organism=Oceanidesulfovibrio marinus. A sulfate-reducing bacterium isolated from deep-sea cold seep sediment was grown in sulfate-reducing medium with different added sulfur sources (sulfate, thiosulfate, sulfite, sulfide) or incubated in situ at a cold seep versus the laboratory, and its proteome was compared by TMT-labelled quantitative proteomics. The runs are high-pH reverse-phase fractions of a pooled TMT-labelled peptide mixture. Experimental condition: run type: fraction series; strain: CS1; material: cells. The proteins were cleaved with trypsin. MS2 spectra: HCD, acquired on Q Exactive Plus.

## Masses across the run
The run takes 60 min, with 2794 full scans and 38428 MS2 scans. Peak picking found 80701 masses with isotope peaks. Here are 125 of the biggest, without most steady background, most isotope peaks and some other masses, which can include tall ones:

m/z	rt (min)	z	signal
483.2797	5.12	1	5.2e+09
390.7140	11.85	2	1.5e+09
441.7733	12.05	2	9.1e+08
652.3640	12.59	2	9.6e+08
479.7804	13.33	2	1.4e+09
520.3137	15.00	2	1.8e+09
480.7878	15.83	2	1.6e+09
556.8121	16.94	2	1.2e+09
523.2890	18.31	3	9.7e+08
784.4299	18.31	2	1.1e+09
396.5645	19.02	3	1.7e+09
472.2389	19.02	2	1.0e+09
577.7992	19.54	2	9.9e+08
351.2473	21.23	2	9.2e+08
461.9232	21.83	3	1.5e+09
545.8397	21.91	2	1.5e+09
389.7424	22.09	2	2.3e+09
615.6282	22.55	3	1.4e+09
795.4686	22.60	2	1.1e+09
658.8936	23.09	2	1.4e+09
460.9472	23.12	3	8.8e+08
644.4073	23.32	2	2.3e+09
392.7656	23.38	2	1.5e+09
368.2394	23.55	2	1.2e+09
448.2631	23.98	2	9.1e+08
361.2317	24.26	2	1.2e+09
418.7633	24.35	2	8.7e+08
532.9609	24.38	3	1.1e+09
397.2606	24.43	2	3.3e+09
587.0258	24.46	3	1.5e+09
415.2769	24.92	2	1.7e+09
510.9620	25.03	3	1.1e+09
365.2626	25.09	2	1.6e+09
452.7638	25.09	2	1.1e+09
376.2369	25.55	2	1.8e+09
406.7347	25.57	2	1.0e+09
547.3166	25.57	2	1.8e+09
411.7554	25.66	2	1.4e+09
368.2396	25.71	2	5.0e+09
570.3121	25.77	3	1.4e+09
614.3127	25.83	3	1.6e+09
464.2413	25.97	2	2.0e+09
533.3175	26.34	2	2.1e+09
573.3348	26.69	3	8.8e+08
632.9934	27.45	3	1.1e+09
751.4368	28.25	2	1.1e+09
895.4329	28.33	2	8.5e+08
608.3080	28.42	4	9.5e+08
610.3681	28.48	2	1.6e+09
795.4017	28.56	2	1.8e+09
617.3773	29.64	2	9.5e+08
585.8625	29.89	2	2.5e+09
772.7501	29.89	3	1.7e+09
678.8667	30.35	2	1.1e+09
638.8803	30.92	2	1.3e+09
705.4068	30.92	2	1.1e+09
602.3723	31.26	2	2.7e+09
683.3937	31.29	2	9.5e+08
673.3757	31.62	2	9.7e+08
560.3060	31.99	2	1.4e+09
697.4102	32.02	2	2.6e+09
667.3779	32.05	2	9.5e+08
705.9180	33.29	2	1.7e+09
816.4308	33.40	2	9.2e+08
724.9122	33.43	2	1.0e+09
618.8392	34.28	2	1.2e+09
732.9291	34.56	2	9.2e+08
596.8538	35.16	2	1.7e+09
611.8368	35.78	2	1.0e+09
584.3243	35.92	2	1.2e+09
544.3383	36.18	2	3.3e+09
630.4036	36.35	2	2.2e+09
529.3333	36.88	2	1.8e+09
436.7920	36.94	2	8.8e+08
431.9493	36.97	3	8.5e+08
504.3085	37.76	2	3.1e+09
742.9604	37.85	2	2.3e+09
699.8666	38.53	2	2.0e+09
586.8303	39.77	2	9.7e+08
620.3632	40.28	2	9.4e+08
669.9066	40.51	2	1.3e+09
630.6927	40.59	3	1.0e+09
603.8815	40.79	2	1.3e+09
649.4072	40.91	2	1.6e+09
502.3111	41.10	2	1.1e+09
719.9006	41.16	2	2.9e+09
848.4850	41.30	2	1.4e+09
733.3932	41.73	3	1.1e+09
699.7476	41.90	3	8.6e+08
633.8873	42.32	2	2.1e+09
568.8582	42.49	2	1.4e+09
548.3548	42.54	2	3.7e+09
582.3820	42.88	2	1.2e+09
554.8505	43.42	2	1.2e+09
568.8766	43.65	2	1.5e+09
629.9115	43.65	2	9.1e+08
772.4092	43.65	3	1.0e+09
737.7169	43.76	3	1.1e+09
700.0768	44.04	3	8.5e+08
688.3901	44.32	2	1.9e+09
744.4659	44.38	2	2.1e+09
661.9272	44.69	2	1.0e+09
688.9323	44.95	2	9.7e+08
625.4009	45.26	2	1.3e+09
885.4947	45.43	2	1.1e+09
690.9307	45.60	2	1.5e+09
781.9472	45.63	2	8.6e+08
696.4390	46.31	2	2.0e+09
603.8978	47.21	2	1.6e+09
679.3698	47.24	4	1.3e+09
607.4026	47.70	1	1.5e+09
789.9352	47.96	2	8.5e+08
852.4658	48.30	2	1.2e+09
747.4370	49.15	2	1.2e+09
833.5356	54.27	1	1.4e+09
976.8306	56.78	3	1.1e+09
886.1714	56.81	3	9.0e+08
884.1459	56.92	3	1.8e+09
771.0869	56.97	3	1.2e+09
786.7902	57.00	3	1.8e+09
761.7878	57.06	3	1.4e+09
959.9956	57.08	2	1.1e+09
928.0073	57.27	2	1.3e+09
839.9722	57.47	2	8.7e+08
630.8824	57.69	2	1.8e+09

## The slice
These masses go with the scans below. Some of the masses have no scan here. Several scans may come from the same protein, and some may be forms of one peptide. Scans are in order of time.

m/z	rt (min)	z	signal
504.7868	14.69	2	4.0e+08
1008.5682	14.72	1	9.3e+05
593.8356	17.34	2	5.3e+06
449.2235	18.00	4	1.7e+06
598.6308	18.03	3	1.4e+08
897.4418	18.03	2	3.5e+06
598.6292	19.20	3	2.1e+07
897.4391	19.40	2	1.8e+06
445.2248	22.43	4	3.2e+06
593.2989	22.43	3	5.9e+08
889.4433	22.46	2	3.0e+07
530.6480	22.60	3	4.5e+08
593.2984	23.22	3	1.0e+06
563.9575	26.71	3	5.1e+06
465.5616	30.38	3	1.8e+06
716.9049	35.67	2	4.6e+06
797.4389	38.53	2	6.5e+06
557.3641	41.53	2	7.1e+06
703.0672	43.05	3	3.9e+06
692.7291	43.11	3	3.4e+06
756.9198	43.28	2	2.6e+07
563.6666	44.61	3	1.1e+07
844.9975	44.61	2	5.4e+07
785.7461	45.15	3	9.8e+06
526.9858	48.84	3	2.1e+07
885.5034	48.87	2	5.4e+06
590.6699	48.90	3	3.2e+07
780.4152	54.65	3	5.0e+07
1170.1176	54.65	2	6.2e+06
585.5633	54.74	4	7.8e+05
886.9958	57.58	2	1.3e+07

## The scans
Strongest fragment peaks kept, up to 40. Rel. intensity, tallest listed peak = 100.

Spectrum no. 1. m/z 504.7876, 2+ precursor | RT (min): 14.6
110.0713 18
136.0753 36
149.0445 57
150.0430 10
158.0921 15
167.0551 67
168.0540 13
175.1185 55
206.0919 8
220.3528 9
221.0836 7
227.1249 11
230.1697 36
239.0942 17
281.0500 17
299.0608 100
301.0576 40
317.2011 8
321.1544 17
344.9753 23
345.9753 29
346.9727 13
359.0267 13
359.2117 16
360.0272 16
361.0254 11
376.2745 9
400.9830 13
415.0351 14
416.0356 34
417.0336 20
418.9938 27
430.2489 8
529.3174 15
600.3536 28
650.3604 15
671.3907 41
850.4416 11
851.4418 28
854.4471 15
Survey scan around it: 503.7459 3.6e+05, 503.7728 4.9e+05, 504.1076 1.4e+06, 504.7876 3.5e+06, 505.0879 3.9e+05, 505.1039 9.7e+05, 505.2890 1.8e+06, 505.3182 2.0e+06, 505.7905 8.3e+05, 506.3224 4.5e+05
Leading candidate: [TMT6plex]-EAVAAYR (0.99)
Peak labels:
110.0713 18 n/a
136.0753 36 Y immonium
149.0445 57 n/a
150.0430 10 n/a
158.0921 15 y1-NH3+
167.0551 67 n/a
168.0540 13 n/a
175.1185 55 y1+
206.0919 8 n/a
220.3528 9 n/a
221.0836 7 n/a
227.1249 11 n/a
230.1697 36 intact tag
239.0942 17 n/a
281.0500 17 n/a
299.0608 100 n/a
301.0576 40 n/a
317.2011 8 n/a
321.1544 17 y2-NH3+
344.9753 23 n/a
345.9753 29 n/a
346.9727 13 n/a
359.0267 13 n/a
359.2117 16 b1+
360.0272 16 n/a
361.0254 11 n/a
376.2745 9 n/a
400.9830 13 n/a
415.0351 14 n/a
416.0356 34 n/a
417.0336 20 n/a
418.9938 27 n/a
430.2489 8 b2+
529.3174 15 b3+
600.3536 28 b4+
650.3604 15 y6+
671.3907 41 b5+
850.4416 11 n/a
851.4418 28 n/a
854.4471 15 n/a

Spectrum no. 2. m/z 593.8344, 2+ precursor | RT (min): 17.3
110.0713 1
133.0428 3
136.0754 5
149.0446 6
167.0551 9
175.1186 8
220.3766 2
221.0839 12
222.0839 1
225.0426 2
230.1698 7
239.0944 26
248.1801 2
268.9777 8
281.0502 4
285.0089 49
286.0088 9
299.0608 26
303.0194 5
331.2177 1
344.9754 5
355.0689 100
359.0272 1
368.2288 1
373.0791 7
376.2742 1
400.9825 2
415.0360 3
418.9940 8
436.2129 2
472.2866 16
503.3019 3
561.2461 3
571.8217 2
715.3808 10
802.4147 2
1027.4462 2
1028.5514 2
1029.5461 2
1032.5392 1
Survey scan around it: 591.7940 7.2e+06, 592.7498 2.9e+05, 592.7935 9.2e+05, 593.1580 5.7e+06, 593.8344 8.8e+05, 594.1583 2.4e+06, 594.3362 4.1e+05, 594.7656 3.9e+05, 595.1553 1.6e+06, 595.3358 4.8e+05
Leading candidate: [TMT6plex]-TATPDSPIR (0.90)
Peak labels:
110.0713 1 n/a
133.0428 3 n/a
136.0754 5 n/a
149.0446 6 n/a
167.0551 9 n/a
175.1186 8 y1+
220.3766 2 n/a
221.0839 12 n/a
222.0839 1 n/a
225.0426 2 n/a
230.1698 7 intact tag
239.0944 26 n/a
248.1801 2 n/a
268.9777 8 n/a
281.0502 4 n/a
285.0089 49 n/a
286.0088 9 n/a
299.0608 26 n/a
303.0194 5 n/a
331.2177 1 b1+
344.9754 5 n/a
355.0689 100 n/a
359.0272 1 n/a
368.2288 1 y3-NH3+
373.0791 7 n/a
376.2742 1 n/a
400.9825 2 n/a
415.0360 3 n/a
418.9940 8 n/a
436.2129 2 n/a
472.2866 16 y4+
503.3019 3 b3+
561.2461 3 n/a
571.8217 2 n/a
715.3808 10 b5+
802.4147 2 b6+
1027.4462 2 n/a
1028.5514 2 n/a
1029.5461 2 n/a
1032.5392 1 n/a

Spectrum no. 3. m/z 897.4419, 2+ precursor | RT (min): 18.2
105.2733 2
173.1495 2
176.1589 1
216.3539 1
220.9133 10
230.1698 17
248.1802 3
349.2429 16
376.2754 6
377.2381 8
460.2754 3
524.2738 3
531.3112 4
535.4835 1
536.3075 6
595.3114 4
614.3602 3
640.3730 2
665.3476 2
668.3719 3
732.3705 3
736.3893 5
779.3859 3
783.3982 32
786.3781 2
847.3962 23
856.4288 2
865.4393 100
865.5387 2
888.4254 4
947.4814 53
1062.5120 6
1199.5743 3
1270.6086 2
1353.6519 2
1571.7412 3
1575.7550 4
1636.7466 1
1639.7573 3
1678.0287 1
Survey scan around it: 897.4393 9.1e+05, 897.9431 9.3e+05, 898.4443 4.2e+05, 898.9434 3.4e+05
Leading candidate: [TMT6plex]-FM[Oxidation]AHDPANEC[Carbamidomethyl]K[TMT6plex] (0.99)
Peak labels:
105.2733 2 n/a
173.1495 2 n/a
176.1589 1 n/a
216.3539 1 n/a
220.9133 10 n/a
230.1698 17 intact tag
248.1802 3 n/a
349.2429 16 a1+
376.2754 6 y1+
377.2381 8 b1+
460.2754 3 b2-CH4SO+
524.2738 3 b2+
531.3112 4 b3-CH4SO+
535.4835 1 n/a
536.3075 6 y2+
595.3114 4 b3+
614.3602 3 n/a
640.3730 2 n/a
665.3476 2 y3+
668.3719 3 b4-CH4SO+
732.3705 3 b4+
736.3893 5 n/a
779.3859 3 y4+
783.3982 32 b5-CH4SO+
786.3781 2 n/a
847.3962 23 b5+
856.4288 2 n/a
865.4393 100 prec-CH4SO++
865.5387 2 n/a
888.4254 4 prec-H2O++
947.4814 53 y6+
1062.5120 6 y7+
1199.5743 3 y8+
1270.6086 2 y9+
1353.6519 2 n/a
1571.7412 3 n/a
1575.7550 4 n/a
1636.7466 1 n/a
1639.7573 3 n/a
1678.0287 1 n/a

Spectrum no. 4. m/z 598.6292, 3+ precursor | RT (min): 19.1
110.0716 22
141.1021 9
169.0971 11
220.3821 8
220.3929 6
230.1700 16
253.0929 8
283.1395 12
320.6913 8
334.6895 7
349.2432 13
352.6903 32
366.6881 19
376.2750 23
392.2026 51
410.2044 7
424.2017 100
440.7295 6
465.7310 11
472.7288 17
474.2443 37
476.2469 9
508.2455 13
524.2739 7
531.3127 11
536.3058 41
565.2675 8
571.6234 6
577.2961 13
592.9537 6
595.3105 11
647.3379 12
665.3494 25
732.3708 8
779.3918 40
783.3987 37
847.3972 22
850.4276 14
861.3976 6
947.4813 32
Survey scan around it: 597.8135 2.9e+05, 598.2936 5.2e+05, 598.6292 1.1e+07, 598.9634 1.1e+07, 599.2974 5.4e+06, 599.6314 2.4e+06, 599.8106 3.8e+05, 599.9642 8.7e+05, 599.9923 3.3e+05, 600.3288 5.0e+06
The same neutral mass as scan 3, in a different charge state. Shared peaks include that scan's b3+, b4+, b5+, y1+, y2+, y3+, y4+ and y6+.
Leading candidate: [TMT6plex]-FM[Oxidation]AHDPANEC[Carbamidomethyl]K[TMT6plex] (0.99)
Peak labels:
110.0716 22 H immonium
141.1021 9 internal PA-CO
169.0971 11 internal PA
220.3821 8 n/a
220.3929 6 n/a
230.1700 16 intact tag
253.0929 8 internal HD
283.1395 12 internal PAN
320.6913 8 n/a
334.6895 7 n/a
349.2432 13 a1+
352.6903 32 n/a
366.6881 19 b4++
376.2750 23 y1+
392.2026 51 n/a
410.2044 7 n/a
424.2017 100 b5++
440.7295 6 n/a
465.7310 11 y6-NH3++
472.7288 17 b6++
474.2443 37 y6++
476.2469 9 n/a
508.2455 13 b7++
524.2739 7 b2+
531.3127 11 b3-CH4SO+
536.3058 41 y2+
565.2675 8 b8++
571.6234 6 n/a
577.2961 13 b3-H2O+
592.9537 6 prec-NH3+++
595.3105 11 b3+
647.3379 12 y3-H2O+
665.3494 25 y3+
732.3708 8 b4+
779.3918 40 y4+
783.3987 37 b5-CH4SO+
847.3972 22 b5+
850.4276 14 y5+
861.3976 6 n/a
947.4813 32 y6+

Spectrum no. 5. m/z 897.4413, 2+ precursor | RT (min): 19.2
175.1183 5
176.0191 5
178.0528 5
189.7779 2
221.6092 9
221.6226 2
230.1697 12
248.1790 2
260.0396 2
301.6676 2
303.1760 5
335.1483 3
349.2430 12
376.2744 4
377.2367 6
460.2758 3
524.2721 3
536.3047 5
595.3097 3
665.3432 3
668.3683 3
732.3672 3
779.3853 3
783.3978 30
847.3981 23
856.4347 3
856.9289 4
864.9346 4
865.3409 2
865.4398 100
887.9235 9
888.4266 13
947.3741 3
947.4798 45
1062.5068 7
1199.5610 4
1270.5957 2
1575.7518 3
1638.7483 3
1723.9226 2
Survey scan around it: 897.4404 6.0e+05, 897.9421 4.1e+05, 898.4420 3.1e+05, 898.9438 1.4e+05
Same precursor as scan 3. Shared peaks include scan 3's y1+, y2+, y3+, y4+, y6+, y7+, y8+ and y9+.
Leading candidate: [TMT6plex]-FM[Oxidation]AHDPANEC[Carbamidomethyl]K[TMT6plex] (0.99)
Peak labels:
175.1183 5 n/a
176.0191 5 n/a
178.0528 5 n/a
189.7779 2 n/a
221.6092 9 n/a
221.6226 2 n/a
230.1697 12 intact tag
248.1790 2 n/a
260.0396 2 n/a
301.6676 2 n/a
303.1760 5 n/a
335.1483 3 n/a
349.2430 12 a1+
376.2744 4 y1+
377.2367 6 b1+
460.2758 3 b2-CH4SO+
524.2721 3 b2+
536.3047 5 y2+
595.3097 3 b3+
665.3432 3 y3+
668.3683 3 b4-CH4SO+
732.3672 3 b4+
779.3853 3 y4+
783.3978 30 b5-CH4SO+
847.3981 23 b5+
856.4347 3 n/a
856.9289 4 n/a
864.9346 4 n/a
865.3409 2 n/a
865.4398 100 prec-CH4SO++
887.9235 9 n/a
888.4266 13 prec-H2O++
947.3741 3 n/a
947.4798 45 y6+
1062.5068 7 y7+
1199.5610 4 y8+
1270.5957 2 y9+
1575.7518 3 n/a
1638.7483 3 n/a
1723.9226 2 n/a

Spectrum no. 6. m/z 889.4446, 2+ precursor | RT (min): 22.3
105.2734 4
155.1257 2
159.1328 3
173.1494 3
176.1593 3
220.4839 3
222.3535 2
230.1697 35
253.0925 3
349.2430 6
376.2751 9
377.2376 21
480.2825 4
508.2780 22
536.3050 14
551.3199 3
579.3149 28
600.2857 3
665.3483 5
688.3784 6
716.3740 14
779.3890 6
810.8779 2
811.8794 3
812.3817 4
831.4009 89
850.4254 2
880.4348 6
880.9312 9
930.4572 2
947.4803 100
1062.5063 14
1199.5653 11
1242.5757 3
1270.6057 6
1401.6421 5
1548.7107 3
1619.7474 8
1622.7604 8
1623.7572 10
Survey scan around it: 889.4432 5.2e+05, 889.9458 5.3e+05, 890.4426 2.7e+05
Compared with scan 4, the neutral mass is about 15.99 Da lighter. The peaks in common include that scan's y1+, y2+, y3+, y4+, y5+ and y6+. Shifted by that mass: scan 4's b2+ to 508.2780, b3+ to 579.3149, b4+ to 716.3740, b5+ to 831.4009.
Leading candidate: [TMT6plex]-FMAHDPANEC[Carbamidomethyl]K[TMT6plex] (0.99)
Peak labels:
105.2734 4 n/a
155.1257 2 n/a
159.1328 3 n/a
173.1494 3 n/a
176.1593 3 n/a
220.4839 3 n/a
222.3535 2 n/a
230.1697 35 intact tag
253.0925 3 internal HD
349.2430 6 a1+
376.2751 9 y1+
377.2376 21 b1+
480.2825 4 a2+
508.2780 22 b2+
536.3050 14 y2+
551.3199 3 a3+
579.3149 28 b3+
600.2857 3 y8++
665.3483 5 y3+
688.3784 6 a4+
716.3740 14 b4+
779.3890 6 y4+
810.8779 2 n/a
811.8794 3 n/a
812.3817 4 n/a
831.4009 89 b5+
850.4254 2 y5+
880.4348 6 prec-H2O++
880.9312 9 prec-NH3++
930.4572 2 y6-NH3+
947.4803 100 y6+
1062.5063 14 y7+
1199.5653 11 y8+
1242.5757 3 b9+
1270.6057 6 y9+
1401.6421 5 y10+
1548.7107 3 n/a
1619.7474 8 n/a
1622.7604 8 n/a
1623.7572 10 n/a

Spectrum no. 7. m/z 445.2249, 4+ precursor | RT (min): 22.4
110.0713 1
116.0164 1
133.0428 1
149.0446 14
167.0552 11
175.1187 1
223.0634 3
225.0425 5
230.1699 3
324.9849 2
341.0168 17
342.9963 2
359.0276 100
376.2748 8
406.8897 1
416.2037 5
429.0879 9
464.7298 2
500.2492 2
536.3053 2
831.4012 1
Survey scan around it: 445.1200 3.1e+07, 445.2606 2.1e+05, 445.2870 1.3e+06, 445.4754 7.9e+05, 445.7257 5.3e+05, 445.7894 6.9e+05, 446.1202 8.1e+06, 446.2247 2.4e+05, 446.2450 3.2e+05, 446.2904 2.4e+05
Same neutral mass as scan 6, at another charge and at about the same time. The peaks in common include that scan's b5+, y1+ and y2+.
Leading candidate: [TMT6plex]-FMAHDPANEC[Carbamidomethyl]K[TMT6plex] (0.90)
Peak labels:
110.0713 1 H immonium
116.0164 1 n/a
133.0428 1 C(cam) immonium
149.0446 14 n/a
167.0552 11 n/a
175.1187 1 n/a
223.0634 3 n/a
225.0425 5 n/a
230.1699 3 intact tag
324.9849 2 n/a
341.0168 17 n/a
342.9963 2 n/a
359.0276 100 n/a
376.2748 8 y1+
406.8897 1 n/a
416.2037 5 b5++
429.0879 9 n/a
464.7298 2 b6++
500.2492 2 b7++
536.3053 2 y2+
831.4012 1 b5+

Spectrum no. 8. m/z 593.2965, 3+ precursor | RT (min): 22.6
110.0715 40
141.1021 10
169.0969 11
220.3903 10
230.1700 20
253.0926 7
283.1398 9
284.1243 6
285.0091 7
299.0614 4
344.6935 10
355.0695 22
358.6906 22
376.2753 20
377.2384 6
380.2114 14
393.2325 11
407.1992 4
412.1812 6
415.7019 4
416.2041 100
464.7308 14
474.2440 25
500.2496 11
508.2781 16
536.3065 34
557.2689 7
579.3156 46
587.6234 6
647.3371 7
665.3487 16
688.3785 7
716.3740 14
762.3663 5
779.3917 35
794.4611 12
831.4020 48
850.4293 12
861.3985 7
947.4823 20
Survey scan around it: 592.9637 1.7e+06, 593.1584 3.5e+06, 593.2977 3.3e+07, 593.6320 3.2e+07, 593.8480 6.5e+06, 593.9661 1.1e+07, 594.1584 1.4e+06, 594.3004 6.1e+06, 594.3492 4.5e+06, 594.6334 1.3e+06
The same neutral mass as scan 7, in a different charge state and at about the same time. Recurring here: that scan's b5+, b5++, b6++, b7++, y1+ and y2+.
Leading candidate: [TMT6plex]-FMAHDPANEC[Carbamidomethyl]K[TMT6plex] (0.99)
Peak labels:
110.0715 40 H immonium
141.1021 10 internal PA-CO
169.0969 11 internal PA
220.3903 10 n/a
230.1700 20 intact tag
253.0926 7 internal HD
283.1398 9 internal PAN
284.1243 6 internal DPA
285.0091 7 n/a
299.0614 4 n/a
344.6935 10 n/a
355.0695 22 n/a
358.6906 22 b4++
376.2753 20 y1+
377.2384 6 b1+
380.2114 14 n/a
393.2325 11 n/a
407.1992 4 b5-H2O++
412.1812 6 internal PANE
415.7019 4 n/a
416.2041 100 b5++
464.7308 14 b6++
474.2440 25 y6++
500.2496 11 b7++
508.2781 16 b2+
536.3065 34 y2+
557.2689 7 b8++
579.3156 46 b3+
587.6234 6 prec-NH3+++
647.3371 7 y3-H2O+
665.3487 16 y3+
688.3785 7 a4+
716.3740 14 b4+
762.3663 5 y4-NH3+
779.3917 35 y4+
794.4611 12 n/a
831.4020 48 b5+
850.4293 12 y5+
861.3985 7 n/a
947.4823 20 y6+

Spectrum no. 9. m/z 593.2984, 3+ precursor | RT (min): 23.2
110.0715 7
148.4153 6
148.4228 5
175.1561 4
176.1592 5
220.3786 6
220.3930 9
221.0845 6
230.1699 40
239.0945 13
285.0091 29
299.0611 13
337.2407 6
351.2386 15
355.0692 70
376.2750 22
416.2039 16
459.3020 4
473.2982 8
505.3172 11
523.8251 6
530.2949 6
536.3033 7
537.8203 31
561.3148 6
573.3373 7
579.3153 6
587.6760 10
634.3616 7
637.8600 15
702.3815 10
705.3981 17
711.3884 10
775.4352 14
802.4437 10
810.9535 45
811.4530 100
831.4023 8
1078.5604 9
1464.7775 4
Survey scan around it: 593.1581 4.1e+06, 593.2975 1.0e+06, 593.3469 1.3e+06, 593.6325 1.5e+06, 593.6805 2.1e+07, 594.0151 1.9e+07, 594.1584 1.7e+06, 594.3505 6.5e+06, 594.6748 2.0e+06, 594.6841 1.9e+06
The same neutral mass as scan 6, in a different charge state. The peaks in common include that scan's b3+, b5+, y1+ and y2+.
Leading candidate: [TMT6plex]-FMAHDPANEC[Carbamidomethyl]K[TMT6plex] (0.90)
Peak labels:
110.0715 7 H immonium
148.4153 6 n/a
148.4228 5 n/a
175.1561 4 n/a
176.1592 5 n/a
220.3786 6 n/a
220.3930 9 n/a
221.0845 6 n/a
230.1699 40 intact tag
239.0945 13 n/a
285.0091 29 n/a
299.0611 13 n/a
337.2407 6 n/a
351.2386 15 n/a
355.0692 70 n/a
376.2750 22 y1+
416.2039 16 b5++
459.3020 4 n/a
473.2982 8 n/a
505.3172 11 n/a
523.8251 6 n/a
530.2949 6 n/a
536.3033 7 y2+
537.8203 31 n/a
561.3148 6 n/a
573.3373 7 n/a
579.3153 6 b3+
587.6760 10 n/a
634.3616 7 n/a
637.8600 15 n/a
702.3815 10 n/a
705.3981 17 n/a
711.3884 10 n/a
775.4352 14 n/a
802.4437 10 n/a
810.9535 45 n/a
811.4530 100 n/a
831.4023 8 b5+
1078.5604 9 n/a
1464.7775 4 n/a

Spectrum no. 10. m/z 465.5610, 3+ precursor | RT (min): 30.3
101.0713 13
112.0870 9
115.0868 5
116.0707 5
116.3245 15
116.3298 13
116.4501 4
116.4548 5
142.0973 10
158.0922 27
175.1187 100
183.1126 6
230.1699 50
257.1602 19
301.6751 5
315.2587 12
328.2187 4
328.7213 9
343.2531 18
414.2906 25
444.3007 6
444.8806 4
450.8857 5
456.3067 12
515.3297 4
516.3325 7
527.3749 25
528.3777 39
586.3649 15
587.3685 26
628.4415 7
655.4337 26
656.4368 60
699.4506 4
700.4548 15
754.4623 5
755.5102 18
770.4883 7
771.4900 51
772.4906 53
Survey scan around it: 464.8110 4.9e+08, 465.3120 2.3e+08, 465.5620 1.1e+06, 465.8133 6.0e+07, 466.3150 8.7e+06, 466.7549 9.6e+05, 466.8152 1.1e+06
Leading candidate: unassigned

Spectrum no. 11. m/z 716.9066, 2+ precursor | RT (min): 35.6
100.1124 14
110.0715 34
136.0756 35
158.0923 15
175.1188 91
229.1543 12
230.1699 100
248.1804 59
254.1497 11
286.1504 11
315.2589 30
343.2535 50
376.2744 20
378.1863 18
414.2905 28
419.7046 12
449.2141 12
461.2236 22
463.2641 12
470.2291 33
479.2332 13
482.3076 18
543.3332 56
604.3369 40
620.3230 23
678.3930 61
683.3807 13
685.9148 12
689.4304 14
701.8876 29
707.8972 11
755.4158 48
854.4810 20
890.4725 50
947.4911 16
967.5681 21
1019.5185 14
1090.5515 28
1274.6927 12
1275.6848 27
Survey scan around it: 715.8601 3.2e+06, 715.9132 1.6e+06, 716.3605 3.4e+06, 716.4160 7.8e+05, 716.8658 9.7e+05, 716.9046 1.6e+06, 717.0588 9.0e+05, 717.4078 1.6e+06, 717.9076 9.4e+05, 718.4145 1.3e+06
Leading candidate: [TMT6plex]-LAEPDVIYGAR (0.99)
Peak labels:
100.1124 14 n/a
110.0715 34 n/a
136.0756 35 Y immonium
158.0923 15 y1-NH3+
175.1188 91 y1+
229.1543 12 n/a
230.1699 100 intact tag
248.1804 59 n/a
254.1497 11 n/a
286.1504 11 y3-NH3+
315.2589 30 a1+
343.2535 50 b1+
376.2744 20 n/a
378.1863 18 n/a
414.2905 28 b2+
419.7046 12 n/a
449.2141 12 y4-NH3+
461.2236 22 n/a
463.2641 12 n/a
470.2291 33 n/a
479.2332 13 n/a
482.3076 18 n/a
543.3332 56 b3+
604.3369 40 n/a
620.3230 23 n/a
678.3930 61 y6+
683.3807 13 n/a
685.9148 12 n/a
689.4304 14 n/a
701.8876 29 n/a
707.8972 11 prec-H2O++
755.4158 48 b5+
854.4810 20 b6+
890.4725 50 y8+
947.4911 16 n/a
967.5681 21 b7+
1019.5185 14 y9+
1090.5515 28 y10+
1274.6927 12 n/a
1275.6848 27 n/a

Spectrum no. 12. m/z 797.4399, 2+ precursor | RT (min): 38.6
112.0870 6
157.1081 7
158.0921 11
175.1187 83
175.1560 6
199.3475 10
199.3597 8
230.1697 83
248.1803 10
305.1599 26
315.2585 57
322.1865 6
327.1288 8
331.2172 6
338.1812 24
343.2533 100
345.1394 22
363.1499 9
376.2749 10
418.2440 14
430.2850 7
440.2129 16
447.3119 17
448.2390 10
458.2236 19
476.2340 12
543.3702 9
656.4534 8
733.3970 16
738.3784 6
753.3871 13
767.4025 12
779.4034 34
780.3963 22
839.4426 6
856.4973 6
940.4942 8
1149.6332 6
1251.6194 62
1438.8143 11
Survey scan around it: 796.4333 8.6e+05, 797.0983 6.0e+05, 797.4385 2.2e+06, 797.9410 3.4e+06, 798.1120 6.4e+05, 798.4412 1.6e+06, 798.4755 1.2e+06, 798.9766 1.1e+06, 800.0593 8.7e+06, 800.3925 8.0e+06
Leading candidate: [TMT6plex]-IPTSVEIASEYR (0.90)
Peak labels:
112.0870 6 R-NH3 immonium
157.1081 7 y1-H2O+
158.0921 11 y1-NH3+
175.1187 83 y1+
175.1560 6 n/a
199.3475 10 n/a
199.3597 8 n/a
230.1697 83 intact tag
248.1803 10 n/a
305.1599 26 n/a
315.2585 57 a1+
322.1865 6 n/a
327.1288 8 n/a
331.2172 6 n/a
338.1812 24 y2+
343.2533 100 b1+
345.1394 22 n/a
363.1499 9 n/a
376.2749 10 n/a
418.2440 14 n/a
430.2850 7 n/a
440.2129 16 n/a
447.3119 17 n/a
448.2390 10 n/a
458.2236 19 n/a
476.2340 12 n/a
543.3702 9 n/a
656.4534 8 n/a
733.3970 16 n/a
738.3784 6 y6+
753.3871 13 n/a
767.4025 12 n/a
779.4034 34 n/a
780.3963 22 n/a
839.4426 6 n/a
856.4973 6 b6+
940.4942 8 n/a
1149.6332 6 n/a
1251.6194 62 y11+
1438.8143 11 n/a

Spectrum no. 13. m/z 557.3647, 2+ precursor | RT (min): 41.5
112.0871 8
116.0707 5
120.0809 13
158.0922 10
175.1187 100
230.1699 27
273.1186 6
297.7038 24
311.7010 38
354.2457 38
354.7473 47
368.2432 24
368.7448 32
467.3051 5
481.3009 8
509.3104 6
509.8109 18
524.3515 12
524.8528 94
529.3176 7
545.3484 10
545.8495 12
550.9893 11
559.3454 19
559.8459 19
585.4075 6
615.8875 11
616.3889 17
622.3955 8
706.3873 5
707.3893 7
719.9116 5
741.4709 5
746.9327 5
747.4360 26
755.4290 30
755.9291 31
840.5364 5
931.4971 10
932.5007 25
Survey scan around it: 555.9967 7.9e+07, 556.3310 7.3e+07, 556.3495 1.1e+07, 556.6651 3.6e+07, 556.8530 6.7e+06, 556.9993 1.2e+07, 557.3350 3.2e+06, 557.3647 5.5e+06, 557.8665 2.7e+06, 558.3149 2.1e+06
Leading candidate: [TMT6plex]-LADVIVVR (0.98)
Peak labels:
112.0871 8 R-NH3 immonium
116.0707 5 n/a
120.0809 13 n/a
158.0922 10 y1-NH3+
175.1187 100 y1+
230.1699 27 intact tag
273.1186 6 n/a
297.7038 24 n/a
311.7010 38 n/a
354.2457 38 n/a
354.7473 47 n/a
368.2432 24 n/a
368.7448 32 n/a
467.3051 5 n/a
481.3009 8 n/a
509.3104 6 n/a
509.8109 18 n/a
524.3515 12 n/a
524.8528 94 n/a
529.3176 7 b3+
545.3484 10 n/a
545.8495 12 n/a
550.9893 11 n/a
559.3454 19 n/a
559.8459 19 n/a
585.4075 6 y5+
615.8875 11 n/a
616.3889 17 n/a
622.3955 8 n/a
706.3873 5 n/a
707.3893 7 n/a
719.9116 5 n/a
741.4709 5 b5+
746.9327 5 n/a
747.4360 26 n/a
755.4290 30 n/a
755.9291 31 n/a
840.5364 5 b6+
931.4971 10 n/a
932.5007 25 n/a

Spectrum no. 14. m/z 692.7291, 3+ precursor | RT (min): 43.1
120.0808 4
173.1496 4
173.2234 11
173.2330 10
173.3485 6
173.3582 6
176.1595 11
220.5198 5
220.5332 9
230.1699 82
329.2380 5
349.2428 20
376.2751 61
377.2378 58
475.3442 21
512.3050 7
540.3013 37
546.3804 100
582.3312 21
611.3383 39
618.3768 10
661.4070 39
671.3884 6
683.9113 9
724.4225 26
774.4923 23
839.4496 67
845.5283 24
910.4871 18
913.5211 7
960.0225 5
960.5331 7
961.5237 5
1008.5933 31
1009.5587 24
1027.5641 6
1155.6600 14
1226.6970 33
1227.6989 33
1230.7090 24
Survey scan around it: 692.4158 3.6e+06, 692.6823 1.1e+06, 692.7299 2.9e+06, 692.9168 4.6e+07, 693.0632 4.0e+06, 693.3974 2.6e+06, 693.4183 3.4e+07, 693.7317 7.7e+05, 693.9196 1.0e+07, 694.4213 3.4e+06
Leading candidate: [TMT6plex]-VVGEALDGGFC[Carbamidomethyl]LK[TMT6plex]PR (0.45)
Peak labels:
120.0808 4 F immonium
173.1496 4 n/a
173.2234 11 n/a
173.2330 10 n/a
173.3485 6 n/a
173.3582 6 n/a
176.1595 11 n/a
220.5198 5 n/a
220.5332 9 n/a
230.1699 82 intact tag
329.2380 5 b1+
349.2428 20 n/a
376.2751 61 n/a
377.2378 58 n/a
475.3442 21 n/a
512.3050 7 n/a
540.3013 37 n/a
546.3804 100 n/a
582.3312 21 y8++
611.3383 39 n/a
618.3768 10 n/a
661.4070 39 n/a
671.3884 6 n/a
683.9113 9 n/a
724.4225 26 n/a
774.4923 23 n/a
839.4496 67 n/a
845.5283 24 n/a
910.4871 18 n/a
913.5211 7 b7+
960.0225 5 n/a
960.5331 7 n/a
961.5237 5 n/a
1008.5933 31 n/a
1009.5587 24 b9-H2O+
1027.5641 6 b9+
1155.6600 14 n/a
1226.6970 33 n/a
1227.6989 33 n/a
1230.7090 24 n/a
Apparently also in the isolation window: [TMT6plex]-FYAIDAVK[TMT6plex] (2+, m/z 692.92): y1+ 376.2751, y2+ 475.3442, b2+ 540.3013, y3+ 546.3804, b3+ 611.3383, y4+ 661.4070, b4+ 724.4225, y5+ 774.4923, b5+ 839.4496, y6+ 845.5283, b6+ 910.4871, y7+ 1008.5933

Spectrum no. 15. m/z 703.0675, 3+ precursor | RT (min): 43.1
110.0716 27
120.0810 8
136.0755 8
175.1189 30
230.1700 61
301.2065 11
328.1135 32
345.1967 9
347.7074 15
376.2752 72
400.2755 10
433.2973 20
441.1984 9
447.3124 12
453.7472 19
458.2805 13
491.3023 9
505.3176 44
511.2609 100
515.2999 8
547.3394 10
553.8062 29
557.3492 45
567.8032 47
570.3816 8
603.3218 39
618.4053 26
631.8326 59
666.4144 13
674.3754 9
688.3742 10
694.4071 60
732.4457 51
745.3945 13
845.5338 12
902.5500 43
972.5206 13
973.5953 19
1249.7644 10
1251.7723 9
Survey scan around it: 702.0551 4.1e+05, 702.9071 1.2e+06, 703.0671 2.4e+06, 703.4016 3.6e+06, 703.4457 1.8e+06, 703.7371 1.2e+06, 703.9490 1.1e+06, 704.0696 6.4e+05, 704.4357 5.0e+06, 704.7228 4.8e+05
Leading candidate: [TMT6plex]-DIVHPDDLAGLNLEK[TMT6plex] (0.99)
Peak labels:
110.0716 27 H immonium
120.0810 8 n/a
136.0755 8 n/a
175.1189 30 n/a
230.1700 61 intact tag
301.2065 11 n/a
328.1135 32 internal PDD
345.1967 9 b1+
347.7074 15 b4++
376.2752 72 y1+
400.2755 10 n/a
433.2973 20 n/a
441.1984 9 internal PDDL
447.3124 12 n/a
453.7472 19 b6++
458.2805 13 b2+
491.3023 9 n/a
505.3176 44 y2+
511.2609 100 b7++
515.2999 8 n/a
547.3394 10 n/a
553.8062 29 n/a
557.3492 45 b3+
567.8032 47 b8++
570.3816 8 n/a
603.3218 39 b9++
618.4053 26 y3+
631.8326 59 b10++
666.4144 13 a4+
674.3754 9 n/a
688.3742 10 b11++
694.4071 60 b4+
732.4457 51 y4+
745.3945 13 b12++
845.5338 12 y5+
902.5500 43 y6+
972.5206 13 n/a
973.5953 19 y7+
1249.7644 10 n/a
1251.7723 9 n/a

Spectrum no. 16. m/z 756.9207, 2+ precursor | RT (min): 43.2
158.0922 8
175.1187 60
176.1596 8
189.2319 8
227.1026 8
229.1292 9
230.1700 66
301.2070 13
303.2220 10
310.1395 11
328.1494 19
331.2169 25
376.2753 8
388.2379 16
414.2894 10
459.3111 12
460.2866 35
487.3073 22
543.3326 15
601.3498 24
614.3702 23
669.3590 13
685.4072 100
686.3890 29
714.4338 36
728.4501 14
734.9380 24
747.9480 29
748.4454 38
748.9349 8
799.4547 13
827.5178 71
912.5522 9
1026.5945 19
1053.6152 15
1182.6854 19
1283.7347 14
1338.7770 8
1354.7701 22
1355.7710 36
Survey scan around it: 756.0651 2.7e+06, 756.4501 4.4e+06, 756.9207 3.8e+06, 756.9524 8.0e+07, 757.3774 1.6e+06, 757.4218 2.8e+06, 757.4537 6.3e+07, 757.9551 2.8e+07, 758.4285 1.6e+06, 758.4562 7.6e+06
Leading candidate: no reliable match

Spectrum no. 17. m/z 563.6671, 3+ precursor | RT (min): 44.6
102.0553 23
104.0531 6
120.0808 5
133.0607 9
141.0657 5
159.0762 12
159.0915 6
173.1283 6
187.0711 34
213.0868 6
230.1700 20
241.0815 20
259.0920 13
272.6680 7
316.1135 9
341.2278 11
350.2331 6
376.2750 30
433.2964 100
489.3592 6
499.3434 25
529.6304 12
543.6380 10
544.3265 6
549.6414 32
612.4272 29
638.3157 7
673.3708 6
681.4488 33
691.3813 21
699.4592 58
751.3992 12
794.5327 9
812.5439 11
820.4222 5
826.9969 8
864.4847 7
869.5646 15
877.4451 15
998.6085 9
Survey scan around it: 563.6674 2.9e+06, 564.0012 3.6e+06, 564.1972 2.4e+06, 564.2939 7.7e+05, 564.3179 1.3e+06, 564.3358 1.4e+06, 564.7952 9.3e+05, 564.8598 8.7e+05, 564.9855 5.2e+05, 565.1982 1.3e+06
Leading candidate: [TMT6plex]-VGLLSIGEEEGK[TMT6plex] (0.99)
Peak labels:
102.0553 23 E immonium
104.0531 6 n/a
120.0808 5 n/a
133.0607 9 n/a
141.0657 5 n/a
159.0762 12 internal GE-CO
159.0915 6 n/a
173.1283 6 n/a
187.0711 34 internal GE
213.0868 6 n/a
230.1700 20 intact tag
241.0815 20 internal EE-H2O
259.0920 13 internal EE
272.6680 7 y3-H2O++
316.1135 9 internal GEE
341.2278 11 n/a
350.2331 6 n/a
376.2750 30 y1+
433.2964 100 y2+
489.3592 6 n/a
499.3434 25 b3+
529.6304 12 n/a
543.6380 10 n/a
544.3265 6 y3-H2O+
549.6414 32 n/a
612.4272 29 b4+
638.3157 7 n/a
673.3708 6 y4-H2O+
681.4488 33 b5-H2O+
691.3813 21 y4+
699.4592 58 b5+
751.3992 12 n/a
794.5327 9 b6-H2O+
812.5439 11 b6+
820.4222 5 y5+
826.9969 8 n/a
864.4847 7 n/a
869.5646 15 b7+
877.4451 15 y6+
998.6085 9 b8+

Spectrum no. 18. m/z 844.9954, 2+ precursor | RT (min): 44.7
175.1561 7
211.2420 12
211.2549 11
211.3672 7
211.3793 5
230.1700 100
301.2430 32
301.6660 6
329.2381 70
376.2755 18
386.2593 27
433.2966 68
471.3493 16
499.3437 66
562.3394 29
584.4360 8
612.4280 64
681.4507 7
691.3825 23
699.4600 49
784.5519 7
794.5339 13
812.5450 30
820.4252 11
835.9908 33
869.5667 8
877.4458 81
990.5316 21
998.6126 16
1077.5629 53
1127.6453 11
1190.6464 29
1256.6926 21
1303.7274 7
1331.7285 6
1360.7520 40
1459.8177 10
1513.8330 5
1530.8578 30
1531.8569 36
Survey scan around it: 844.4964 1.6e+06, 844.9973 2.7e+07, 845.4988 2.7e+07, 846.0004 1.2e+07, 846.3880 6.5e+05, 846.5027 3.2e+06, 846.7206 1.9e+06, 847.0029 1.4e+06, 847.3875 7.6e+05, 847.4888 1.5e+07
The same neutral mass as scan 17, in a different charge state and at about the same time. Recurring here: scan 17's b6+, b7+, b8+, y1+, y2+, y4+, y5+ and y6+.
Leading candidate: [TMT6plex]-VGLLSIGEEEGK[TMT6plex] (0.99)
Peak labels:
175.1561 7 n/a
211.2420 12 n/a
211.2549 11 n/a
211.3672 7 n/a
211.3793 5 n/a
230.1700 100 intact tag
301.2430 32 a1+
301.6660 6 n/a
329.2381 70 b1+
376.2755 18 y1+
386.2593 27 b2+
433.2966 68 y2+
471.3493 16 a3+
499.3437 66 b3+
562.3394 29 y3+
584.4360 8 a4+
612.4280 64 b4+
681.4507 7 b5-H2O+
691.3825 23 y4+
699.4600 49 b5+
784.5519 7 a6+
794.5339 13 b6-H2O+
812.5450 30 b6+
820.4252 11 y5+
835.9908 33 prec-H2O++
869.5667 8 b7+
877.4458 81 y6+
990.5316 21 y7+
998.6126 16 b8+
1077.5629 53 y8+
1127.6453 11 b9+
1190.6464 29 y9+
1256.6926 21 b10+
1303.7274 7 y10+
1331.7285 6 n/a
1360.7520 40 y11+
1459.8177 10 n/a
1513.8330 5 n/a
1530.8578 30 n/a
1531.8569 36 n/a

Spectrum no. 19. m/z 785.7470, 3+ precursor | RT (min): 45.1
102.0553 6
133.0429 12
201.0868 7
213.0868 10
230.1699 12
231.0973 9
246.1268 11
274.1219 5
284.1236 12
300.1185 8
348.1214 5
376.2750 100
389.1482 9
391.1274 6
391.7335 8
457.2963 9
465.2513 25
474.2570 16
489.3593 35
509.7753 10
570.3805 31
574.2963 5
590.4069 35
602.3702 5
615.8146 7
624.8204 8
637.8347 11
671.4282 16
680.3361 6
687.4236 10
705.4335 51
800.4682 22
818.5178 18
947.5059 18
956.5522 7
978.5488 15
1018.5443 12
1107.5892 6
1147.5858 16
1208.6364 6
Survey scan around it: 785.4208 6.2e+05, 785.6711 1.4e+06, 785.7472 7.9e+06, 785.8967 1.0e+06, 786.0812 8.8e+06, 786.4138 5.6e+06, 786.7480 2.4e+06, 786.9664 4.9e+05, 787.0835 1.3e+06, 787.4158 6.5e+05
Leading candidate: [TMT6plex]-NLLTEM[Oxidation]AETEC[Carbamidomethyl]LDTLK[TMT6plex] (0.99)
Peak labels:
102.0553 6 E immonium
133.0429 12 C(cam) immonium
201.0868 7 internal AE
213.0868 10 internal TE-H2O
230.1699 12 intact tag
231.0973 9 internal TE
246.1268 11 internal C[Carbamidomethyl]L-CO
274.1219 5 internal C[Carbamidomethyl]L
284.1236 12 n/a
300.1185 8 n/a
348.1214 5 internal EM[Oxidation]A
376.2750 100 y1+
389.1482 9 internal C[Carbamidomethyl]LD
391.1274 6 internal TEC[Carbamidomethyl]
391.7335 8 n/a
457.2963 9 b2+
465.2513 25 n/a
474.2570 16 n/a
489.3593 35 y2+
509.7753 10 n/a
570.3805 31 b3+
574.2963 5 n/a
590.4069 35 y3+
602.3702 5 n/a
615.8146 7 n/a
624.8204 8 n/a
637.8347 11 n/a
671.4282 16 b4+
680.3361 6 n/a
687.4236 10 y4-H2O+
705.4335 51 y4+
800.4682 22 b5+
818.5178 18 y5+
947.5059 18 b6+
956.5522 7 n/a
978.5488 15 y6+
1018.5443 12 b7+
1107.5892 6 y7+
1147.5858 16 b8+
1208.6364 6 y8+

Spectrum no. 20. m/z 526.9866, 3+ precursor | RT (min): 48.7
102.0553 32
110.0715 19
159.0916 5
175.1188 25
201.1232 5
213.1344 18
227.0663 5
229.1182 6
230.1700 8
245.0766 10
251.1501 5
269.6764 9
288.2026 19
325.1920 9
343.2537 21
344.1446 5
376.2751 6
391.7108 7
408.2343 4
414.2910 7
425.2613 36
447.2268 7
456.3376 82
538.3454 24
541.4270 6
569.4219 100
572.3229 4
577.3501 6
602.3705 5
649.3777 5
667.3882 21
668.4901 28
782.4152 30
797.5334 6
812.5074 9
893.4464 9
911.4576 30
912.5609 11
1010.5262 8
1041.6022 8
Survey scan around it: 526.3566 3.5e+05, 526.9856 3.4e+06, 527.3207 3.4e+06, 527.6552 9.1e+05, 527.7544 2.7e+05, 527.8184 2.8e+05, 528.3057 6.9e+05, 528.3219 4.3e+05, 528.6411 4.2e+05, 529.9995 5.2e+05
Leading candidate: [TMT6plex]-LLIVEDELHIR (0.99)
Peak labels:
102.0553 32 E immonium
110.0715 19 H immonium
159.0916 5 n/a
175.1188 25 y1+
201.1232 5 internal VE-CO
213.1344 18 y3++
227.0663 5 internal ED-H2O
229.1182 6 internal VE
230.1700 8 intact tag
245.0766 10 internal ED
251.1501 5 internal LH
269.6764 9 y4++
288.2026 19 y2+
325.1920 9 y5-H2O++
343.2537 21 b1+
344.1446 5 internal VED
376.2751 6 n/a
391.7108 7 y6++
408.2343 4 y3-NH3+
414.2910 7 n/a
425.2613 36 y3+
447.2268 7 y7-H2O++
456.3376 82 b2+
538.3454 24 y4+
541.4270 6 a3+
569.4219 100 b3+
572.3229 4 n/a
577.3501 6 n/a
602.3705 5 n/a
649.3777 5 y5-H2O+
667.3882 21 y5+
668.4901 28 b4+
782.4152 30 y6+
797.5334 6 b5+
812.5074 9 n/a
893.4464 9 y7-H2O+
911.4576 30 y7+
912.5609 11 b6+
1010.5262 8 y8+
1041.6022 8 b7+

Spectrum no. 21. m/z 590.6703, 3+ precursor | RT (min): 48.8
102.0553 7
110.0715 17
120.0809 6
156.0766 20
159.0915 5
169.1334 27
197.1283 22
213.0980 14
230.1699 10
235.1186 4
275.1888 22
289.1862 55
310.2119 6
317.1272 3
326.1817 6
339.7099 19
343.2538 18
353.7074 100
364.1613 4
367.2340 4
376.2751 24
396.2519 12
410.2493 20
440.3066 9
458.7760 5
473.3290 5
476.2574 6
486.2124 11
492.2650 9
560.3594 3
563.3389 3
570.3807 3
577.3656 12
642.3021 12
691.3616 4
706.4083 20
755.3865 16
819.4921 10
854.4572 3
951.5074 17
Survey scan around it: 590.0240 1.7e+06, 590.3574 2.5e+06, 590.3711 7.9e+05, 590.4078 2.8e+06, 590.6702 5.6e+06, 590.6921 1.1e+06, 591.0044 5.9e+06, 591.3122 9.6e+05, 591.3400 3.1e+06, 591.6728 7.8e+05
Leading candidate: [TMT6plex]-LPHEIPVLGVC[Carbamidomethyl]LGH (0.99)
Peak labels:
102.0553 7 E immonium
110.0715 17 H immonium
120.0809 6 n/a
156.0766 20 y1+
159.0915 5 n/a
169.1334 27 internal PV-CO
197.1283 22 internal PV
213.0980 14 y2+
230.1699 10 intact tag
235.1186 4 internal PH
275.1888 22 n/a
289.1862 55 b3++
310.2119 6 internal IPV
317.1272 3 internal GVC[Carbamidomethyl]
326.1817 6 y3+
339.7099 19 n/a
343.2538 18 b1+
353.7074 100 b4++
364.1613 4 internal PHE
367.2340 4 internal PVLG
376.2751 24 n/a
396.2519 12 n/a
410.2493 20 b5++
440.3066 9 b2+
458.7760 5 b6++
473.3290 5 n/a
476.2574 6 y9++
486.2124 11 y4+
492.2650 9 n/a
560.3594 3 n/a
563.3389 3 n/a
570.3807 3 n/a
577.3656 12 b3+
642.3021 12 y6+
691.3616 4 n/a
706.4083 20 b4+
755.3865 16 y7+
819.4921 10 b5+
854.4572 3 y8+
951.5074 17 y9+

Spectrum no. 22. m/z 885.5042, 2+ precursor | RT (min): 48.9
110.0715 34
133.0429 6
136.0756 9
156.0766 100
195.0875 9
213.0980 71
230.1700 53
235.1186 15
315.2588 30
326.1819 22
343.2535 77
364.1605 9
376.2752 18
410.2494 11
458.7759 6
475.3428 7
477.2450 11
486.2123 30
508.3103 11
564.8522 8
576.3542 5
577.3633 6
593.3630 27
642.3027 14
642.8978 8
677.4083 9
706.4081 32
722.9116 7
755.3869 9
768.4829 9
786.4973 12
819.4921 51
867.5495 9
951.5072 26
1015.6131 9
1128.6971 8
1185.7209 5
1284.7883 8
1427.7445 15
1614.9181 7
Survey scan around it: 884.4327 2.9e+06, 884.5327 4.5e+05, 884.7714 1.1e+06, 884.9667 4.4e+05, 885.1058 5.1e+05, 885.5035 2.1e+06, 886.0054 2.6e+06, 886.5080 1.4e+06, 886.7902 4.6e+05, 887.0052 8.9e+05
The same neutral mass as scan 21, in a different charge state and at about the same time. Recurring here: scan 21's b5+, y1+, y2+, y3+, y4+, y6+, y7+ and y9+.
Leading candidate: [TMT6plex]-LPHEIPVLGVC[Carbamidomethyl]LGH (0.99)
Peak labels:
110.0715 34 H immonium
133.0429 6 C(cam) immonium
136.0756 9 n/a
156.0766 100 y1+
195.0875 9 y2-H2O+
213.0980 71 y2+
230.1700 53 intact tag
235.1186 15 internal PH
315.2588 30 a1+
326.1819 22 y3+
343.2535 77 b1+
364.1605 9 internal PHE
376.2752 18 n/a
410.2494 11 n/a
458.7759 6 n/a
475.3428 7 n/a
477.2450 11 internal PHEI
486.2123 30 y4+
508.3103 11 b7++
564.8522 8 b8++
576.3542 5 n/a
577.3633 6 b3+
593.3630 27 b9++
642.3027 14 y6+
642.8978 8 b10++
677.4083 9 n/a
706.4081 32 b4+
722.9116 7 b11++
755.3869 9 y7+
768.4829 9 n/a
786.4973 12 n/a
819.4921 51 b5+
867.5495 9 n/a
951.5072 26 y9+
1015.6131 9 b7+
1128.6971 8 b8+
1185.7209 5 b9+
1284.7883 8 b10+
1427.7445 15 y13+
1614.9181 7 b13+

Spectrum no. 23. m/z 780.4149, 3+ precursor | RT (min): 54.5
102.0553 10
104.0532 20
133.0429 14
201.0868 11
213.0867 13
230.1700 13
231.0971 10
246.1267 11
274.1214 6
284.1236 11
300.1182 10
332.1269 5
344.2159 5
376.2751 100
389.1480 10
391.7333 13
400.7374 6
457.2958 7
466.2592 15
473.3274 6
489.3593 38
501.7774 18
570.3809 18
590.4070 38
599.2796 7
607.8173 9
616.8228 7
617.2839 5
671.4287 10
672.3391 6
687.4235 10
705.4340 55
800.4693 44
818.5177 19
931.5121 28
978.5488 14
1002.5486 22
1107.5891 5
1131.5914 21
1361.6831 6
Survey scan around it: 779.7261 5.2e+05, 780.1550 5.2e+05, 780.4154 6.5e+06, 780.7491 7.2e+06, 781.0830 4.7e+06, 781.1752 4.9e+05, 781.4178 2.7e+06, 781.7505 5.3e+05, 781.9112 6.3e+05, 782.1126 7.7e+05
Relative to scan 19, this peptide measures about 16.00 Da lighter. Shared peaks include that scan's b5+, y1+, y2+, y3+, y4+, y5+, y6+ and y7+. Moved by the same mass: that scan's b6+ to 931.5121, b7+ to 1002.5486, b8+ to 1131.5914.
Leading candidate: [TMT6plex]-NLLTEMAETEC[Carbamidomethyl]LDTLK[TMT6plex] (0.99)
Peak labels:
102.0553 10 E immonium
104.0532 20 M immonium
133.0429 14 C(cam) immonium
201.0868 11 internal AE
213.0867 13 internal TE-H2O
230.1700 13 intact tag
231.0971 10 internal TE
246.1267 11 internal C[Carbamidomethyl]L-CO
274.1214 6 internal C[Carbamidomethyl]L
284.1236 11 n/a
300.1182 10 n/a
332.1269 5 internal EMA
344.2159 5 b1+
376.2751 100 y1+
389.1480 10 internal C[Carbamidomethyl]LD
391.7333 13 n/a
400.7374 6 n/a
457.2958 7 b2+
466.2592 15 n/a
473.3274 6 n/a
489.3593 38 y2+
501.7774 18 n/a
570.3809 18 b3+
590.4070 38 y3+
599.2796 7 n/a
607.8173 9 n/a
616.8228 7 n/a
617.2839 5 n/a
671.4287 10 b4+
672.3391 6 n/a
687.4235 10 y4-H2O+
705.4340 55 y4+
800.4693 44 b5+
818.5177 19 y5+
931.5121 28 b6+
978.5488 14 y6+
1002.5486 22 b7+
1107.5891 5 y7+
1131.5914 21 b8+
1361.6831 6 b10+

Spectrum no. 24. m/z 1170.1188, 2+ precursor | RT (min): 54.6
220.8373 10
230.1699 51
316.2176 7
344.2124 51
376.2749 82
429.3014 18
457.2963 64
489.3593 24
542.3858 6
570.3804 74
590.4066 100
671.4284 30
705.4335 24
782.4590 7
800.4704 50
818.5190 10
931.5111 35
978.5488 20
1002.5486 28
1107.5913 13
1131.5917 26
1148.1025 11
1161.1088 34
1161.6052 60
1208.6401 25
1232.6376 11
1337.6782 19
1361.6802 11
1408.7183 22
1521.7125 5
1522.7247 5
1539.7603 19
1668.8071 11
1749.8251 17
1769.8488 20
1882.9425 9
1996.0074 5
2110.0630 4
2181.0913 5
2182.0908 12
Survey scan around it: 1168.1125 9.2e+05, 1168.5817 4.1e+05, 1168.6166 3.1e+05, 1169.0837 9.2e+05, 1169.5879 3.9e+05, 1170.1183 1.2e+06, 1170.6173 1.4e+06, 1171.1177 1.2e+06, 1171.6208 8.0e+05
The same neutral mass as scan 23, at another charge and at about the same time. Shared peaks include that scan's b10+, y1+, y2+, y3+, y4+, y5+, y6+ and y7+.
Leading candidate: [TMT6plex]-NLLTEMAETEC[Carbamidomethyl]LDTLK[TMT6plex] (0.99)
Peak labels:
220.8373 10 n/a
230.1699 51 intact tag
316.2176 7 a1+
344.2124 51 b1+
376.2749 82 y1+
429.3014 18 a2+
457.2963 64 b2+
489.3593 24 y2+
542.3858 6 a3+
570.3804 74 b3+
590.4066 100 y3+
671.4284 30 b4+
705.4335 24 y4+
782.4590 7 b5-H2O+
800.4704 50 b5+
818.5190 10 y5+
931.5111 35 b6+
978.5488 20 y6+
1002.5486 28 b7+
1107.5913 13 y7+
1131.5917 26 b8+
1148.1025 11 n/a
1161.1088 34 prec-H2O++
1161.6052 60 prec-NH3++
1208.6401 25 y8+
1232.6376 11 b9+
1337.6782 19 y9+
1361.6802 11 b10+
1408.7183 22 y10+
1521.7125 5 b11+
1522.7247 5 y11-NH3+
1539.7603 19 y11+
1668.8071 11 y12+
1749.8251 17 b13+
1769.8488 20 y13+
1882.9425 9 y14+
1996.0074 5 y15+
2110.0630 4 n/a
2181.0913 5 n/a
2182.0908 12 n/a

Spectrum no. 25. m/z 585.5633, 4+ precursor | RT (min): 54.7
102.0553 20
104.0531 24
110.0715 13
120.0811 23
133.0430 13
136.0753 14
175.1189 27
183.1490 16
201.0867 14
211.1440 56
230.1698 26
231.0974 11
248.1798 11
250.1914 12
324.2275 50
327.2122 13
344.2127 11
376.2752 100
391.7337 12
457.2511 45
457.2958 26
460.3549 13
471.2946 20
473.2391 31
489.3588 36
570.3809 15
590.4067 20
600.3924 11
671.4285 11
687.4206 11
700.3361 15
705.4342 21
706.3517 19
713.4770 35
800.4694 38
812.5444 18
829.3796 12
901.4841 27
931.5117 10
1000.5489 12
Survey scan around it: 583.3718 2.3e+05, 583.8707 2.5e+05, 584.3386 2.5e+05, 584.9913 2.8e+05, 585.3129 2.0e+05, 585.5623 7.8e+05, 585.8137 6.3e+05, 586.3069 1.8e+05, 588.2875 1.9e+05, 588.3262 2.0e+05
Same neutral mass as scan 24, at another charge and at about the same time. The peaks in common include scan 24's b3+, b4+, b5+, b6+, y1+, y2+, y3+ and y4+.
Leading candidate: [TMT6plex]-NLLTEMAETEC[Carbamidomethyl]LDTLK[TMT6plex] (0.99)
Peak labels:
102.0553 20 E immonium
104.0531 24 M immonium
110.0715 13 n/a
120.0811 23 n/a
133.0430 13 C(cam) immonium
136.0753 14 n/a
175.1189 27 n/a
183.1490 16 n/a
201.0867 14 n/a
211.1440 56 n/a
230.1698 26 intact tag
231.0974 11 n/a
248.1798 11 n/a
250.1914 12 n/a
324.2275 50 n/a
327.2122 13 n/a
344.2127 11 b1+
376.2752 100 y1+
391.7337 12 n/a
457.2511 45 n/a
457.2958 26 b2+
460.3549 13 n/a
471.2946 20 n/a
473.2391 31 n/a
489.3588 36 y2+
570.3809 15 b3+
590.4067 20 y3+
600.3924 11 n/a
671.4285 11 b4+
687.4206 11 y4-H2O+
700.3361 15 n/a
705.4342 21 y4+
706.3517 19 n/a
713.4770 35 n/a
800.4694 38 b5+
812.5444 18 n/a
829.3796 12 n/a
901.4841 27 n/a
931.5117 10 b6+
1000.5489 12 n/a

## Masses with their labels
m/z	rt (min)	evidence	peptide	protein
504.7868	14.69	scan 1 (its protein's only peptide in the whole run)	[TMT6plex]-EAVAAYR	Response regulator (A0A6P1ZPK3) (rests on one peptide)
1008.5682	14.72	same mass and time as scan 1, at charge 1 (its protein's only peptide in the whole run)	[TMT6plex]-EAVAAYR	Response regulator (A0A6P1ZPK3) (rests on one peptide)
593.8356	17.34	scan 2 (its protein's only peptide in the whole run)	[TMT6plex]-TATPDSPIR	Helix-turn-helix transcriptional regulator (A0ABX6NF80) (rests on one peptide)
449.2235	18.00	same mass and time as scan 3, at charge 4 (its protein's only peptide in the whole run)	[TMT6plex]-FM[Oxidation]AHDPANEC[Carbamidomethyl]K[TMT6plex]	rpsQ (rests on one peptide)
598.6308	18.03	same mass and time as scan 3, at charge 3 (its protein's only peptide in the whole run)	[TMT6plex]-FM[Oxidation]AHDPANEC[Carbamidomethyl]K[TMT6plex]	rpsQ (rests on one peptide)
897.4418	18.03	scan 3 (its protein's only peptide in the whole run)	[TMT6plex]-FM[Oxidation]AHDPANEC[Carbamidomethyl]K[TMT6plex]	rpsQ (rests on one peptide)
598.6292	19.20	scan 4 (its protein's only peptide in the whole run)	[TMT6plex]-FM[Oxidation]AHDPANEC[Carbamidomethyl]K[TMT6plex]	rpsQ (rests on one peptide)
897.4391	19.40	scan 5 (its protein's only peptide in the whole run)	[TMT6plex]-FM[Oxidation]AHDPANEC[Carbamidomethyl]K[TMT6plex]	rpsQ (rests on one peptide)
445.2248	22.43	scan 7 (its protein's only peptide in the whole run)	[TMT6plex]-FMAHDPANEC[Carbamidomethyl]K[TMT6plex]	rpsQ (rests on one peptide)
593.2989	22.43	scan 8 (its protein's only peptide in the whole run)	[TMT6plex]-FMAHDPANEC[Carbamidomethyl]K[TMT6plex]	rpsQ (rests on one peptide)
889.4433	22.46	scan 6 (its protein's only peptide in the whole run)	[TMT6plex]-FMAHDPANEC[Carbamidomethyl]K[TMT6plex]	rpsQ (rests on one peptide)
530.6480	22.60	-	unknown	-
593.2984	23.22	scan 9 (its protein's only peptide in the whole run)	[TMT6plex]-FMAHDPANEC[Carbamidomethyl]K[TMT6plex]	rpsQ (rests on one peptide)
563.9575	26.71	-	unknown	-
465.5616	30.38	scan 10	unknown	-
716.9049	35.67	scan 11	[TMT6plex]-LAEPDVIYGAR	glmS
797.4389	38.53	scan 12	[TMT6plex]-IPTSVEIASEYR	glmS
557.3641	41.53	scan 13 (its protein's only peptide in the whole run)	[TMT6plex]-LADVIVVR	Amino acid ABC transporter substrate-binding protein (A0ABX6NAW2) (rests on one peptide)
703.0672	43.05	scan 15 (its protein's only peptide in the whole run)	[TMT6plex]-DIVHPDDLAGLNLEK[TMT6plex]	histidine kinase (A0A6P1ZPX5) (rests on one peptide)
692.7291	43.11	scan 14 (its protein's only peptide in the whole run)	[TMT6plex]-VVGEALDGGFC[Carbamidomethyl]LK[TMT6plex]PR (only a guess)	F0F1 ATP synthase subunit epsilon (A0A6P1ZGX6), if the peptide is right (rests on one peptide)
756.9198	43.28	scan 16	unknown	-
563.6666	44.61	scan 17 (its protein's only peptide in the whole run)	[TMT6plex]-VGLLSIGEEEGK[TMT6plex]	plsX (rests on one peptide)
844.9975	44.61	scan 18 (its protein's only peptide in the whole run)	[TMT6plex]-VGLLSIGEEEGK[TMT6plex]	plsX (rests on one peptide)
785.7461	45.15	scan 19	[TMT6plex]-NLLTEM[Oxidation]AETEC[Carbamidomethyl]LDTLK[TMT6plex]	glmS
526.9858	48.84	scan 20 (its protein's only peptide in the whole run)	[TMT6plex]-LLIVEDELHIR	Response regulator (A0A6P1ZGV3) (rests on one peptide)
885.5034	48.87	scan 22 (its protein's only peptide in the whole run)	[TMT6plex]-LPHEIPVLGVC[Carbamidomethyl]LGH	Aminodeoxychorismate/anthranilate synthase component II (A0A6P1ZJX3) (rests on one peptide)
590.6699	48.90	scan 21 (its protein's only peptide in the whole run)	[TMT6plex]-LPHEIPVLGVC[Carbamidomethyl]LGH	Aminodeoxychorismate/anthranilate synthase component II (A0A6P1ZJX3) (rests on one peptide)
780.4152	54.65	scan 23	[TMT6plex]-NLLTEMAETEC[Carbamidomethyl]LDTLK[TMT6plex]	glmS
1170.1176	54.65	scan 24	[TMT6plex]-NLLTEMAETEC[Carbamidomethyl]LDTLK[TMT6plex]	glmS
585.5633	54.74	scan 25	[TMT6plex]-NLLTEMAETEC[Carbamidomethyl]LDTLK[TMT6plex]	glmS
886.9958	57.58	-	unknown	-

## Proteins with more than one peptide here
- Scans 11, 12, 19, 23, 24 and 25: 3 peptides of Glutamine--fructose-6-phosphate aminotransferase [isomerizing] (glmS, A0ABX6NHY8). These scans cover residues 174-184, 329-340 and 432-447 of its 615 residues.